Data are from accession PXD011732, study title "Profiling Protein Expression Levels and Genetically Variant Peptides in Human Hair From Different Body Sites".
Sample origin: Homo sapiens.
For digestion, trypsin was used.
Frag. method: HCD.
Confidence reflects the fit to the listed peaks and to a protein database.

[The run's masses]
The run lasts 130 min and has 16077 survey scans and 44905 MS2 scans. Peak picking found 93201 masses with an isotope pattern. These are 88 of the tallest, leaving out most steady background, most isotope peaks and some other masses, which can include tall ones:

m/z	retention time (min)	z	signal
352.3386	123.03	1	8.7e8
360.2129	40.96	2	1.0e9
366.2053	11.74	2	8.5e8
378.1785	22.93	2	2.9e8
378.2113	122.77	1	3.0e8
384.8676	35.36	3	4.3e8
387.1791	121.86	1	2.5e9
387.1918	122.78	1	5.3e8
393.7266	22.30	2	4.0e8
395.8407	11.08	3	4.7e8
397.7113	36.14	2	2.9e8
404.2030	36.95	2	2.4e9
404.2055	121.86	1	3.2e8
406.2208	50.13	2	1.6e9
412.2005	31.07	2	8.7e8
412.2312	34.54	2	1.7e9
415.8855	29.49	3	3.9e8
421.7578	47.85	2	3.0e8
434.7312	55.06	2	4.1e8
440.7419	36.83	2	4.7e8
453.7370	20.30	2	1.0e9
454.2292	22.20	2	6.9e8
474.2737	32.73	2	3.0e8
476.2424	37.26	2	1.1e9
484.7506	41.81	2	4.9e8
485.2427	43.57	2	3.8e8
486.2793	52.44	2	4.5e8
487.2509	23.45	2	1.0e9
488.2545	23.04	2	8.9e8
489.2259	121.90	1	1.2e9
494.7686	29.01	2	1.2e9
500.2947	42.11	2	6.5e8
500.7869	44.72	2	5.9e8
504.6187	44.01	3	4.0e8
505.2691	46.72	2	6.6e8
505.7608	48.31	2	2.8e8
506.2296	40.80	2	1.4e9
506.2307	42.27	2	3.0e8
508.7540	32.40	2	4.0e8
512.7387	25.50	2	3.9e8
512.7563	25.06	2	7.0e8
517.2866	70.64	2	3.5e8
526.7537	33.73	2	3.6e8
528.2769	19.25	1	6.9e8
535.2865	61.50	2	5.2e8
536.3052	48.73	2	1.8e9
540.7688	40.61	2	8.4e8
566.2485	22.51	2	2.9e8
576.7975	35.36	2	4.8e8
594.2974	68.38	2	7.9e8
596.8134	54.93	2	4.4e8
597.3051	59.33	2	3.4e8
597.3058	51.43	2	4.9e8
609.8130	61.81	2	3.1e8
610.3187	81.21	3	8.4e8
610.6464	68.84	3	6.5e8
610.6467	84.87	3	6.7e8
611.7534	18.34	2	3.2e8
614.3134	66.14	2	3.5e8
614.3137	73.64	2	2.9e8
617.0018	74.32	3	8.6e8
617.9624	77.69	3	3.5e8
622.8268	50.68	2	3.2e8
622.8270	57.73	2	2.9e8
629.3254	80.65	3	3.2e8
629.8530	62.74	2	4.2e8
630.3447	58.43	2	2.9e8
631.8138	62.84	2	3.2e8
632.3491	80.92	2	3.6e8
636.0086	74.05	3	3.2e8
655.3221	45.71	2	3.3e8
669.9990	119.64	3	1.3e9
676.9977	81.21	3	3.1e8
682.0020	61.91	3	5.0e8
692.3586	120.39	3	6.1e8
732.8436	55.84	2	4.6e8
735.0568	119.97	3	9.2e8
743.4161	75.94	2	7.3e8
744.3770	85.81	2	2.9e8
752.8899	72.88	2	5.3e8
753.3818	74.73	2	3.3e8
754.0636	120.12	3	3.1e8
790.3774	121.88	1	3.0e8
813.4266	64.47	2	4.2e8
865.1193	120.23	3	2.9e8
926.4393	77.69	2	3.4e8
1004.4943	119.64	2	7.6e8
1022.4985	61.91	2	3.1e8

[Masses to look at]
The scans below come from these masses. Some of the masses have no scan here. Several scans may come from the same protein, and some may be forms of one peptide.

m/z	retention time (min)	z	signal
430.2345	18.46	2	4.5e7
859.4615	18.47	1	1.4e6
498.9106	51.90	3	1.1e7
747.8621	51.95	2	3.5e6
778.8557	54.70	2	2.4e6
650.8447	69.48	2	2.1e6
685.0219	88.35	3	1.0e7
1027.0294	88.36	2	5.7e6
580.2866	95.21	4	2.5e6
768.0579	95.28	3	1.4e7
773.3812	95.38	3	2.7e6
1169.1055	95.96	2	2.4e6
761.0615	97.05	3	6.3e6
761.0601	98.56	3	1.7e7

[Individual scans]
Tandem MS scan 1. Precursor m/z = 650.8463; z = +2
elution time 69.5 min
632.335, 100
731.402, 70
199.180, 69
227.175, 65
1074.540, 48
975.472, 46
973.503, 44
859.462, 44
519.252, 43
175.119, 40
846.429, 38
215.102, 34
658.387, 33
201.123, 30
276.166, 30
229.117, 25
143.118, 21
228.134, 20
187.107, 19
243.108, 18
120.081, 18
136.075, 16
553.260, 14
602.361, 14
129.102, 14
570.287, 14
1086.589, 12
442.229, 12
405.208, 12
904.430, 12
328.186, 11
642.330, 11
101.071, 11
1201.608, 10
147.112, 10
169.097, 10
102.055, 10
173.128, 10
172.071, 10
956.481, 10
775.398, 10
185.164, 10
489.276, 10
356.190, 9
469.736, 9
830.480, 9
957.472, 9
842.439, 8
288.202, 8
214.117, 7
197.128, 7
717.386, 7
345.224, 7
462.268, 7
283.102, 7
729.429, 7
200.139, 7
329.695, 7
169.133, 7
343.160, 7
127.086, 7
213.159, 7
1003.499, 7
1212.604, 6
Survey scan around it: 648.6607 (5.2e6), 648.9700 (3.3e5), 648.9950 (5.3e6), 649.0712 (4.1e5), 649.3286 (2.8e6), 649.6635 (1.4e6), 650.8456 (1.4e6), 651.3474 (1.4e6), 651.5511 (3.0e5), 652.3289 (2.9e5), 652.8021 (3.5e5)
Ions assigned: y1 +R at 175.12, y2 +T at 276.17, y3 +E at 405.21, y4 +N at 519.25, y5 +L at 632.34, y6 +V at 731.40, y7 +Q at 859.46, y8 +N at 973.50, y9 +L at 1086.59, y10 +D at 1201.61, b2 +VD at 215.10, b3 +L at 328.19, b4 +N at 442.23, b5 +Q at 570.29, y7-NH3 at 842.44, y8-NH3 at 956.48, b5-NH3 at 553.26, a2 at 187.11, parent-NH3++ at 642.33, internal VL-CO at 185.16, internal LN-CO at 200.14, internal DL-CO at 201.12, internal VL at 213.16, internal LN at 228.13, internal DL at 229.12, internal NQ at 243.11, internal DLN at 343.16, internal LNQ at 356.19, immonium Q at 101.07, immonium E at 102.06
What it could be: {"VDLNQVLNETR": "high, 99%"}
From: Keratin, type I cuticular Ha3-II (KRT33B, Q14525) (or a close relative)

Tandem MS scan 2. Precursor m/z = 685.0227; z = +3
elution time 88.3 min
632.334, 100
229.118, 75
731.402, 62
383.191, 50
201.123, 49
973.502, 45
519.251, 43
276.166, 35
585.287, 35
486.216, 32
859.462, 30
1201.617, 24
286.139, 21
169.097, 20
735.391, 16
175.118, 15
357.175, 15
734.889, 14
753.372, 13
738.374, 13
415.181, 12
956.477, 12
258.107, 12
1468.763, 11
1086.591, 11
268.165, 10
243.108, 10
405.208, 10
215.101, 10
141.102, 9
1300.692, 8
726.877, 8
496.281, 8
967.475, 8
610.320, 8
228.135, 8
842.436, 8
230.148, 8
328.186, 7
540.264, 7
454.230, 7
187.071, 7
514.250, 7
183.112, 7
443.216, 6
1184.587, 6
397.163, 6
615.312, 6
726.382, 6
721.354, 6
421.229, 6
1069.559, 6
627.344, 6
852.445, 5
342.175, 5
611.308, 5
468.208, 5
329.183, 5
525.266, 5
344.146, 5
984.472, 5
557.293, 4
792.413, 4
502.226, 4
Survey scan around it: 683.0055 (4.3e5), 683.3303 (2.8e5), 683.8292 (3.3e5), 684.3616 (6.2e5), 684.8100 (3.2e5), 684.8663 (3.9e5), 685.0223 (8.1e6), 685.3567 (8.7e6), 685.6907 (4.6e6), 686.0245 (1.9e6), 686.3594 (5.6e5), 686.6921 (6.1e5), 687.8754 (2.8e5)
Relative to scan 1, this peptide measures about 752.37 Da heavier. The peaks in common include that scan's y3, y4, y5, y6, y7, y8, y9 and y10. Moved by the same mass: scan 1's b2 to 967.48 (b10 here).
Ions assigned: y1 +R at 175.12, y2 +T at 276.17, y3 +E at 405.21, y4 +N at 519.25, y5 +L at 632.33, y6 +V at 731.40, y7 +Q at 859.46, y8 +N at 973.50, y9 +L at 1086.59, y10 +D at 1201.62, y11 +V at 1300.69, y13 +PA at 1468.76, y13++ at 734.89, b2 +VE at 229.12, b3 +V at 328.19, b4 +D at 443.22, b5 +A at 514.25, b6 +A at 585.29, b8 +PA at 753.37, b9 +V at 852.45, b10 +D at 967.48, y4-NH3 at 502.23, y5-NH3 at 615.31, y7-NH3 at 842.44, y7-H2O++ at 421.23, y8-NH3 at 956.48, y9-NH3 at 1069.56, y10-NH3 at 1184.59, y13-NH3++ at 726.38, a2 at 201.12, a6 at 557.29, internal AP-CO at 141.10, internal AP at 169.10, internal DA at 187.07, internal VD at 215.10, internal LN at 228.14, internal NQ at 243.11, internal DAA at 258.11, internal PAV at 268.17, internal VDA at 286.14, internal NQV at 342.18, internal EVD at 344.15, internal LNE at 357.18, internal PAVD at 383.19, internal EVDA at 415.18, internal PAVDLN at 610.32, y13-NH3++ 13C at 726.88, y13++ 13C at 735.39
What it could be: {"VEVDAAPAVDLNQVLNETR": "high, 99%"}
From: Keratin, type I cuticular Ha3-II (KRT33B, Q14525) (or a close relative)

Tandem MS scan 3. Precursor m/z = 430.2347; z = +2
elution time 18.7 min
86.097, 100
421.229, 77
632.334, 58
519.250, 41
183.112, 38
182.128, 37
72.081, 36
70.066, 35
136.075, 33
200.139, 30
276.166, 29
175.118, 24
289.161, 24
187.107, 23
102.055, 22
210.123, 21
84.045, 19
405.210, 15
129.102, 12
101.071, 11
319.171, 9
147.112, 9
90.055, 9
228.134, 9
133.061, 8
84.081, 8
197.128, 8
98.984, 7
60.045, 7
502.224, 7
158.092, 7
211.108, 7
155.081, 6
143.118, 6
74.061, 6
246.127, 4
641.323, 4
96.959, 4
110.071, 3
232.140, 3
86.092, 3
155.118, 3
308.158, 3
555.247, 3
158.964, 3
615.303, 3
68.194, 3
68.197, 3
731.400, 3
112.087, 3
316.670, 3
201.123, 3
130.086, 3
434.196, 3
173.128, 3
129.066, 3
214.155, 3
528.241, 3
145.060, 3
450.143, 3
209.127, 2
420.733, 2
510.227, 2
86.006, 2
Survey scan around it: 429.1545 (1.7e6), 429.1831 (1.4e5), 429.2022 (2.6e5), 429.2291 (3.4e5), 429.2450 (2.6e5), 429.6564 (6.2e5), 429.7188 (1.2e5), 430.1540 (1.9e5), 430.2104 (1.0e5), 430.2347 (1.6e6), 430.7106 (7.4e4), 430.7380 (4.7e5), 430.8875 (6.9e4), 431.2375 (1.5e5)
Relative to scan 1, the neutral mass is about 441.22 Da lighter. Shared peaks include that scan's y1, y2, y3, y4, y5 and y6.
Ions assigned: y1 +R at 175.12, y2 +T at 276.17, y3 +E at 405.21, y4 +N at 519.25, y5 +L at 632.33, y5++ at 316.67, y6 +V at 731.40, b2 +QV at 228.13, y1-NH3 at 158.09, y4-NH3 at 502.22, y5-NH3 at 615.30, y5-NH3++ at 308.16, b2-H2O at 210.12, b2-NH3 at 211.11, a1 at 101.07, a2 at 200.14, parent-H2O++ at 421.23, immonium V at 72.08, immonium T at 74.06, immonium E-H2O at 84.05, immonium L/I at 86.10, immonium E at 102.06, immonium R-NH3 at 112.09
What it could be: {"QVLNETR": "high, 99%"}
From: Keratin, type I cuticular Ha3-II (KRT33B, Q14525) (or a close relative)

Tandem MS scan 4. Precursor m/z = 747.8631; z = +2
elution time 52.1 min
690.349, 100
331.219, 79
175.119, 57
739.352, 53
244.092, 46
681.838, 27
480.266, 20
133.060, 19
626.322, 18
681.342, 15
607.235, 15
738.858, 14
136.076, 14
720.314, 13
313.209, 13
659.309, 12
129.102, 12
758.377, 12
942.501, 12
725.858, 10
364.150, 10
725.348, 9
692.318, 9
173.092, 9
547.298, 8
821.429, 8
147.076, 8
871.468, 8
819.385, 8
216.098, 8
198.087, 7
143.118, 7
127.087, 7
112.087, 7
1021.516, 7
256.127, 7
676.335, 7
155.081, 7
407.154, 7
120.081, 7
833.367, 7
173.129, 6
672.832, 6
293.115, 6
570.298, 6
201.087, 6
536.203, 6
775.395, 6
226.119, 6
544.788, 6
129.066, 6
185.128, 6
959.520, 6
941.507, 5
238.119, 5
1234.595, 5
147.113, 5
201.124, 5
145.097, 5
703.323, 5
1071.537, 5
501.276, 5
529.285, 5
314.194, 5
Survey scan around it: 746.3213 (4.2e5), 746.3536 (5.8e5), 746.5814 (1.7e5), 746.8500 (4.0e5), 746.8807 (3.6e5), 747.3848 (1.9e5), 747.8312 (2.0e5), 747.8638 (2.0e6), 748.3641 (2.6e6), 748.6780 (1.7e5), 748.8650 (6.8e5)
Ions assigned: y1 +R at 175.12, y2 +R at 331.22, y4 +TN[+0.9840] at 547.30, y5 +E at 676.34, y6 +V at 775.40, y8 +AL at 959.52, y8++ at 480.27, y9++ +E at 544.79, y10++ +Y at 626.32, y11++ +Q at 690.35, b2 +N[+0.9840]Q at 244.09, b3 +Y at 407.15, b4 +E at 536.20, b5 +A at 607.24, b6 +L at 720.31, b7 +V at 819.39, y2-H2O at 313.21, y2-NH3 at 314.19, y4-H2O at 529.29, y5-NH3 at 659.31, y6-NH3 at 758.38, y7-NH3 at 871.47, y8-H2O at 941.51, y8-NH3 at 942.50, y9-NH3 at 1071.54, y10-NH3 at 1234.60, y11-H2O++ at 681.34, y11-NH3++ at 681.84, a2 at 216.10, a6 at 692.32, parent-H2O++ at 738.86, parent-NH3++ at 739.35, internal EA-CO at 173.09, internal AL at 185.13, internal EA at 201.09, internal YE at 293.12, internal YEA at 364.15, immonium R-NH3 at 112.09, immonium Y at 136.08
What it could be: {"N[+0.9840]QYEALVETN[+0.9840]RR": "high, 98%"}
From: Keratin, type I cuticular Ha3-II (KRT33B, Q14525) (or a close relative)

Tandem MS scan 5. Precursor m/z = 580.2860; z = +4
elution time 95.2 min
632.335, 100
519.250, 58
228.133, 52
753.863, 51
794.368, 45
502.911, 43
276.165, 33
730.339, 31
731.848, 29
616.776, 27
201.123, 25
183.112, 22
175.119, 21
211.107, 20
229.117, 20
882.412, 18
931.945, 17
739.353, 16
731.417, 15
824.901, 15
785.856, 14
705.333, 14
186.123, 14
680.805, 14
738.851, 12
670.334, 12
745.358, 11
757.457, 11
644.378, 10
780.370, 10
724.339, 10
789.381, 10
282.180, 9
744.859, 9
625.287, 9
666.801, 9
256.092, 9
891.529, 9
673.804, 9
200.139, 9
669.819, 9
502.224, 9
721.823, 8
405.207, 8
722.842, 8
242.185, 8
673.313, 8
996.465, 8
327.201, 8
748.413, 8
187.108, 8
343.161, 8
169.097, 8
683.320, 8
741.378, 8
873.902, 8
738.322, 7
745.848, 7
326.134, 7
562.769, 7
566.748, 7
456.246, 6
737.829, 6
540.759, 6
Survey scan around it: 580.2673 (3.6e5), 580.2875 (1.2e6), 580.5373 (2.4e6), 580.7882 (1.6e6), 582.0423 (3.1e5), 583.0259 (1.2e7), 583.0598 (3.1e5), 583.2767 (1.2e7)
Against scan 2, the neutral mass is about 265.07 Da heavier. Recurring here: that scan's y1, y2, y3, y4 and y5.
Ions assigned: y1 +R at 175.12, y2 +T at 276.17, y3 +E at 405.21, y4 +N at 519.25, y5 +L at 632.34, y11++ at 669.82, y12++ +A at 705.33, y13++ +P at 753.86, y14++ +A at 789.38, y15++ +A at 824.90, y16++ +D at 882.41, y17++ +V at 931.95, y18++ +E at 996.47, b2 +LN at 228.13, b3 +V at 327.20, b4 +E at 456.25, b6 +VD at 670.33, b7 +A at 741.38, y4-NH3 at 502.22, y13-H2O++ at 744.86, y13-NH3++ at 745.36, y14-H2O++ at 780.37, y16-NH3++ at 873.90, b2-NH3 at 211.11, a2 at 200.14, internal AP at 169.10, internal VE-CO at 201.12, internal VE at 229.12, internal NVE at 343.16
What it could be: {"LNVEVDAAPAVDLNQVLNETR with a calcium ion in place of two protons (+37.947 Da); the site is not settled": "fairly high, 90%"}
From: Keratin, type I cuticular Ha3-II (KRT33B, Q14525) (or a close relative)

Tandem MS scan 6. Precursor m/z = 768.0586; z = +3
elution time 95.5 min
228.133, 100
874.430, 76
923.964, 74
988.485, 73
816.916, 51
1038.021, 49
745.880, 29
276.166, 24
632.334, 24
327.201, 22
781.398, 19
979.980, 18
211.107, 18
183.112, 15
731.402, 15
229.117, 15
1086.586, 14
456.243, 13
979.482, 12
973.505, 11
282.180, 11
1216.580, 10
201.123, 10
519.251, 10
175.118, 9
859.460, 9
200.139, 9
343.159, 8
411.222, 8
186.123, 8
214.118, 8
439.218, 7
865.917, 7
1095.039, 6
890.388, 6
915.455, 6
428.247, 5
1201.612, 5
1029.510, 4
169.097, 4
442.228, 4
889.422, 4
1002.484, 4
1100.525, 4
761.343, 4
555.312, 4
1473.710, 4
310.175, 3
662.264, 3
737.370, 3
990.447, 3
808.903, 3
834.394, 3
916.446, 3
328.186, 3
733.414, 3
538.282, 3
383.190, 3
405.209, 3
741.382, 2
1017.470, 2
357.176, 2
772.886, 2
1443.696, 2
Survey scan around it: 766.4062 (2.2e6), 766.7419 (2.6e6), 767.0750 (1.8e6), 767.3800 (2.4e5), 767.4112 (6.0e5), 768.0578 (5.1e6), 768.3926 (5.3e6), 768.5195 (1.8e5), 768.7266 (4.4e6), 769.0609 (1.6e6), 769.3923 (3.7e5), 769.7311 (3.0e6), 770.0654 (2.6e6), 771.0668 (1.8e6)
Ions assigned: none
What it could be: none found

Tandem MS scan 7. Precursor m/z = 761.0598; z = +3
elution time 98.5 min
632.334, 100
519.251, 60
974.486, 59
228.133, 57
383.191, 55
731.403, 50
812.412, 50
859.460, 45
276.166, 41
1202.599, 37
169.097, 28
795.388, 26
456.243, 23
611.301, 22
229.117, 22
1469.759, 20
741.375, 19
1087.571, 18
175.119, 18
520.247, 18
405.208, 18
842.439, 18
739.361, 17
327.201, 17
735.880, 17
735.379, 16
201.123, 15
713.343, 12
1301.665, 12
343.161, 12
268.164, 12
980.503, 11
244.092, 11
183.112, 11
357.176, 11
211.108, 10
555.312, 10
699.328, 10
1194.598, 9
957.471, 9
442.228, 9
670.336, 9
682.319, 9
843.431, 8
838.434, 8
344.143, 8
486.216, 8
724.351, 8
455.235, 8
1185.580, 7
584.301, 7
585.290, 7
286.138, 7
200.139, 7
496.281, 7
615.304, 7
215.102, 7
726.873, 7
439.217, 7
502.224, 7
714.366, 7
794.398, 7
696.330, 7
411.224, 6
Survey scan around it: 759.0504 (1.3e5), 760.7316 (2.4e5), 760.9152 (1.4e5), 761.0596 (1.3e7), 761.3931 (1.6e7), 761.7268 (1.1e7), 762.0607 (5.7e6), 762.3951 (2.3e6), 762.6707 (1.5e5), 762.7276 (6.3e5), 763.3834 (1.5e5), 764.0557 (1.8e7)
Compared with scan 5, this peptide measures about 36.96 Da lighter. The peaks in common include scan 5's b4, b6, b7, y1, y2, y3, y4 and y5. Moved by the same mass, divided by the ion's charge: that scan's y13++ to 735.38.
Ions assigned: y1 +R at 175.12, y2 +T at 276.17, y3 +E at 405.21, y4 +N at 519.25, y5 +L at 632.33, y6 +V at 731.40, y7 +Q at 859.46, y8 +N[+0.9840] at 974.49, y9 +L at 1087.57, y10 +D at 1202.60, y11 +V at 1301.67, y13 +PA at 1469.76, y13++ at 735.38, b2 +LN at 228.13, b3 +V at 327.20, b4 +E at 456.24, b5 +V at 555.31, b6 +D at 670.34, b7 +A at 741.38, b8 +A at 812.41, b10 +PA at 980.50, b12 +VD at 1194.60, y4-NH3 at 502.22, y5-NH3 at 615.30, y7-NH3 at 842.44, y10-NH3 at 1185.58, y13-NH3++ at 726.87, b2-NH3 at 211.11, b4-NH3 at 439.22, b7-NH3 at 724.35, b8-H2O at 794.40, b8-NH3 at 795.39, a2 at 200.14, internal AP at 169.10, internal VE-CO at 201.12, internal VD at 215.10, internal VE at 229.12, internal N[+0.9840]Q at 244.09, internal PAV at 268.16, internal VDA at 286.14, internal NVE at 343.16, internal EVD at 344.14, internal LN[+0.9840]Q at 357.18, internal PAVD at 383.19, internal NVEV at 442.23, internal PAVDLN[+0.9840] at 611.30, y13++ 13C at 735.88
What it could be: {"LNVEVDAAPAVDLN[+0.9840]QVLNETR": "high, 99%"}
From: Keratin, type I cuticular Ha3-II (KRT33B, Q14525) (or a close relative)

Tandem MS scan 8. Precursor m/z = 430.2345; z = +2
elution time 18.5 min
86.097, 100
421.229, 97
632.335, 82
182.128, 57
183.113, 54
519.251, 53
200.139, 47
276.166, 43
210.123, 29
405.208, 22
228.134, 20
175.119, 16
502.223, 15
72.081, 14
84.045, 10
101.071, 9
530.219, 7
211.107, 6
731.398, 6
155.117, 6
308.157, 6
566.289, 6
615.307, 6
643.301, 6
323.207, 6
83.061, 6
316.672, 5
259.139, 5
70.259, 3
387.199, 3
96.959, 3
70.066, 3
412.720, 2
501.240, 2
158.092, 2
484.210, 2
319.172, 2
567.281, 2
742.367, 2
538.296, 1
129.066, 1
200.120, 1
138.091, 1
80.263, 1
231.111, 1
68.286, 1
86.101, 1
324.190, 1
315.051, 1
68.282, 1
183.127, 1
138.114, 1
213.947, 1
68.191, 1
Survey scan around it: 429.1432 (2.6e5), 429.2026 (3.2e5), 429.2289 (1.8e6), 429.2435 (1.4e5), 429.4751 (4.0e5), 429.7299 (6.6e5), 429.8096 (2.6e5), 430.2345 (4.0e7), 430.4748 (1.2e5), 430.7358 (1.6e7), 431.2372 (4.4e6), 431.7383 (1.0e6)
The same precursor as scan 3 and at about the same time. Shared peaks include that scan's b2, y1, y2, y3, y4, y5, y5++ and y6.
Ions assigned: y1 +R at 175.12, y2 +T at 276.17, y3 +E at 405.21, y4 +N at 519.25, y5 +L at 632.34, y5++ at 316.67, y6 +V at 731.40, b2 +QV at 228.13, y1-NH3 at 158.09, y2-NH3 at 259.14, y3-H2O at 387.20, y4-H2O at 501.24, y4-NH3 at 502.22, y5-NH3 at 615.31, y5-NH3++ at 308.16, b2-H2O at 210.12, b2-NH3 at 211.11, b3-H2O at 323.21, b3-NH3 at 324.19, b5-H2O at 566.29, b5-NH3 at 567.28, a1 at 101.07, a2 at 200.14, parent-H2O++ at 421.23, immonium V at 72.08, immonium E-H2O at 84.05, immonium L/I at 86.10
What it could be: {"QVLNETR": "high, 99%"}
From: Keratin, type I cuticular Ha3-II (KRT33B, Q14525) (or a close relative)

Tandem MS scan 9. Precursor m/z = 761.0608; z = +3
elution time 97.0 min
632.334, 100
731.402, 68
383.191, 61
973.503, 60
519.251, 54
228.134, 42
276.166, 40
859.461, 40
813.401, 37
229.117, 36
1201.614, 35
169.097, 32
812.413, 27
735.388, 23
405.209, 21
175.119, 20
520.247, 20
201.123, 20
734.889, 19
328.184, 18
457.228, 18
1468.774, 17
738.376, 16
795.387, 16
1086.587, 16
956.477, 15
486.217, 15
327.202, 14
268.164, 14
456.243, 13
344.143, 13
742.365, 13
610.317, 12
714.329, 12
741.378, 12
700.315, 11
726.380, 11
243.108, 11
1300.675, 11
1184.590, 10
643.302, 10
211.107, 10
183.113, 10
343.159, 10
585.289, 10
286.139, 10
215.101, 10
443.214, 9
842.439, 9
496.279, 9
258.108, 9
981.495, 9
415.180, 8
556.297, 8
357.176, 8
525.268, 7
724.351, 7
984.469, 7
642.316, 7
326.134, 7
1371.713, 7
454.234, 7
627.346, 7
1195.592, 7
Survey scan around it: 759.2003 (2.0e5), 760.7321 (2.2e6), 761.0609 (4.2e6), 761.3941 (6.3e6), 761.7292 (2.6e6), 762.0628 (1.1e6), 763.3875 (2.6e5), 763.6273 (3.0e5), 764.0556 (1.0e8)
The same precursor as scan 7. A modification may sit on another residue here, which would move the fragments between the two sites. The peaks in common include scan 7's y1, y2, y3, y4, y5, y6 and y7.
Ions assigned: y1 +R at 175.12, y2 +T at 276.17, y3 +E at 405.21, y4 +N at 519.25, y5 +L at 632.33, y6 +V at 731.40, y7 +Q at 859.46, y8 +N at 973.50, y9 +L at 1086.59, y10 +D at 1201.61, y11 +V at 1300.68, y12 +A at 1371.71, y13 +P at 1468.77, y13++ at 734.89, b2 +LN[+0.9840] at 229.12, b3 +V at 328.18, b4 +E at 457.23, b5 +V at 556.30, b7 +DA at 742.37, b8 +A at 813.40, b10 +PA at 981.50, b12 +VD at 1195.59, y7-NH3 at 842.44, y8-NH3 at 956.48, y10-NH3 at 1184.59, y13-NH3++ at 726.38, b2-H2O at 211.11, b7-H2O at 724.35, b8-H2O at 795.39, a2 at 201.12, internal AP at 169.10, internal N[+0.9840]V at 215.10, internal LN at 228.13, internal NQ at 243.11, internal DAA at 258.11, internal PAV at 268.16, internal VDA at 286.14, internal N[+0.9840]VE-H2O at 326.13, internal VLN at 327.20, internal DLN at 343.16, internal N[+0.9840]VE at 344.14, internal LNE at 357.18, internal PAVD at 383.19, internal EVDA at 415.18, internal N[+0.9840]VEV at 443.21, internal VLNE at 456.24, internal PAVDLN at 610.32, y13++ 13C at 735.39
What it could be: {"LN[+0.9840]VEVDAAPAVDLNQVLNETR": "medium, 75%"}
From: Keratin, type I cuticular Ha3-II (KRT33B, Q14525) (or a close relative), if the peptide is right

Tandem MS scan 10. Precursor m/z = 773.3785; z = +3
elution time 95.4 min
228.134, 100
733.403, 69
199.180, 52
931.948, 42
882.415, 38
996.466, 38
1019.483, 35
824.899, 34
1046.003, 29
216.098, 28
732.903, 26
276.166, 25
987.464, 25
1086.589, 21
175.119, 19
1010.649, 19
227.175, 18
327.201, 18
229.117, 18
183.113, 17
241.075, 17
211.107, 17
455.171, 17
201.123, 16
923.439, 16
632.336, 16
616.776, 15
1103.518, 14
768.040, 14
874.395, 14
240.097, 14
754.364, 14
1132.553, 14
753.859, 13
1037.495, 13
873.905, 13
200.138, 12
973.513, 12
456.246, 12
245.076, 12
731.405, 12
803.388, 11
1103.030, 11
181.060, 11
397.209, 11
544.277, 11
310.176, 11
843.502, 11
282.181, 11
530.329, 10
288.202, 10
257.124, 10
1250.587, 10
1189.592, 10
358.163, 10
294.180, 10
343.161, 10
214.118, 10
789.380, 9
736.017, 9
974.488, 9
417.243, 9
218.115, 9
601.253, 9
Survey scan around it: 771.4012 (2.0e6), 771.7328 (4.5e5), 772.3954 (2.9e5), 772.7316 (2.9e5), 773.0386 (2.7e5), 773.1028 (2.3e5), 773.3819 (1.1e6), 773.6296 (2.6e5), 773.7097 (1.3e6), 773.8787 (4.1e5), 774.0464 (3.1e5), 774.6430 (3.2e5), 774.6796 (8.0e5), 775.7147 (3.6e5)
The same neutral mass as scan 5, at another charge and at about the same time. Recurring here: scan 5's y2, y5, y13++, y14++, y15++, y16++, y17++ and y18++.
Ions assigned: y1 +R at 175.12, y2 +T at 276.17, y5 +LNE at 632.34, y6 +V at 731.41, y8 +NQ at 973.51, y9 +L at 1086.59, y13++ at 753.86, y14++ +A at 789.38, y15++ +A at 824.90, y16++ +D at 882.42, y17++ +V at 931.95, y18++ +E at 996.47, y19++ +V at 1046.00, y20++ +N at 1103.03, b2 +LN at 228.13, b3 +V at 327.20, b4 +E at 456.25, y16-NH3++ at 873.91, y17-NH3++ at 923.44, y18-H2O++ at 987.46, y19-NH3++ at 1037.50, b2-NH3 at 211.11, b3-NH3 at 310.18, a2 at 200.14, internal VE-CO at 201.12, internal NV at 214.12, internal VE at 229.12, internal NVE at 343.16, y13++ 13C at 754.36
What it could be: {"LNVEVDAAPAVDLNQVLNETR + a calcium ion in place of two protons (+37.947 Da) (site open)": "fairly high, 90%"}
From: Keratin, type I cuticular Ha3-II (KRT33B, Q14525) (or a close relative)

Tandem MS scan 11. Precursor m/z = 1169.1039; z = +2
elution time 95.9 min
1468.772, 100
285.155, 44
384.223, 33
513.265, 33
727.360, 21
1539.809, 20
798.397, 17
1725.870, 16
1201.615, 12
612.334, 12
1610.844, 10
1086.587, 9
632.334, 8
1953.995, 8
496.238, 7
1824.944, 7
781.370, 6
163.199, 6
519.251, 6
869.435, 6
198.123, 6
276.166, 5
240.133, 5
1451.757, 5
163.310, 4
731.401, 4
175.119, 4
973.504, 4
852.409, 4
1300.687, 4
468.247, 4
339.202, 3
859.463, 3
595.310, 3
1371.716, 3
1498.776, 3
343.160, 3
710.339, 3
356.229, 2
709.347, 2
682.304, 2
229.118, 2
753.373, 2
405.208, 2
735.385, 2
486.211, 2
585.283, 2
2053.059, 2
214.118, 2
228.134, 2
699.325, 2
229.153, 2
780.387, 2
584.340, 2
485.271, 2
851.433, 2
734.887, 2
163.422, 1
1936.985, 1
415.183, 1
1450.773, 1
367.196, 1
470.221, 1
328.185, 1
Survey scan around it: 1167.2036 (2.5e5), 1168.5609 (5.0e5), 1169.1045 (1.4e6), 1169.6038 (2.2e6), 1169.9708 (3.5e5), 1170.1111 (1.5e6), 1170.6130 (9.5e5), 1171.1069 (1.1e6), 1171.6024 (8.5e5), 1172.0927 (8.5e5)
Ions assigned: none
What it could be: no peptide assigned

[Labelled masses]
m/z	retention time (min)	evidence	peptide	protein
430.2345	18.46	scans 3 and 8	QVLNETR	KRT33B (or a close relative)
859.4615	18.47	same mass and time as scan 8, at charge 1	QVLNETR	KRT33B (or a close relative)
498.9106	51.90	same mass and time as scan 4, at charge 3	N[+0.9840]QYEALVETN[+0.9840]RR	KRT33B (or a close relative)
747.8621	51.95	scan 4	N[+0.9840]QYEALVETN[+0.9840]RR	KRT33B (or a close relative)
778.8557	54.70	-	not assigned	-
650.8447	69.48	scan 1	VDLNQVLNETR	KRT33B (or a close relative)
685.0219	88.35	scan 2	VEVDAAPAVDLNQVLNETR	KRT33B (or a close relative)
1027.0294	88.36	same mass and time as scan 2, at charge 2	VEVDAAPAVDLNQVLNETR	KRT33B (or a close relative)
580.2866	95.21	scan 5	LNVEVDAAPAVDLNQVLNETR + a calcium ion in place of two protons (+37.947 Da) (site open)	KRT33B (or a close relative)
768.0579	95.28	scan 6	not assigned	-
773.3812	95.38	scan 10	LNVEVDAAPAVDLNQVLNETR + a calcium ion in place of two protons (+37.947 Da) (site open)	KRT33B (or a close relative)
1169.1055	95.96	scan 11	not assigned	-
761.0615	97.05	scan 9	LN[+0.9840]VEVDAAPAVDLNQVLNETR (uncertain)	KRT33B (or a close relative), if the peptide is right
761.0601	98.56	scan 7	LNVEVDAAPAVDLN[+0.9840]QVLNETR	KRT33B (or a close relative)

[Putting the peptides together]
- Scans 1, 2, 3, 4, 5, 7, 8 and 10: 5 peptides of Keratin, type I cuticular Ha3-II (KRT33B, Q14525). These scans cover residues 209-241 of its 404 residues. 2 of the peptides could also come from a close relative. Scan 9 may belong here too.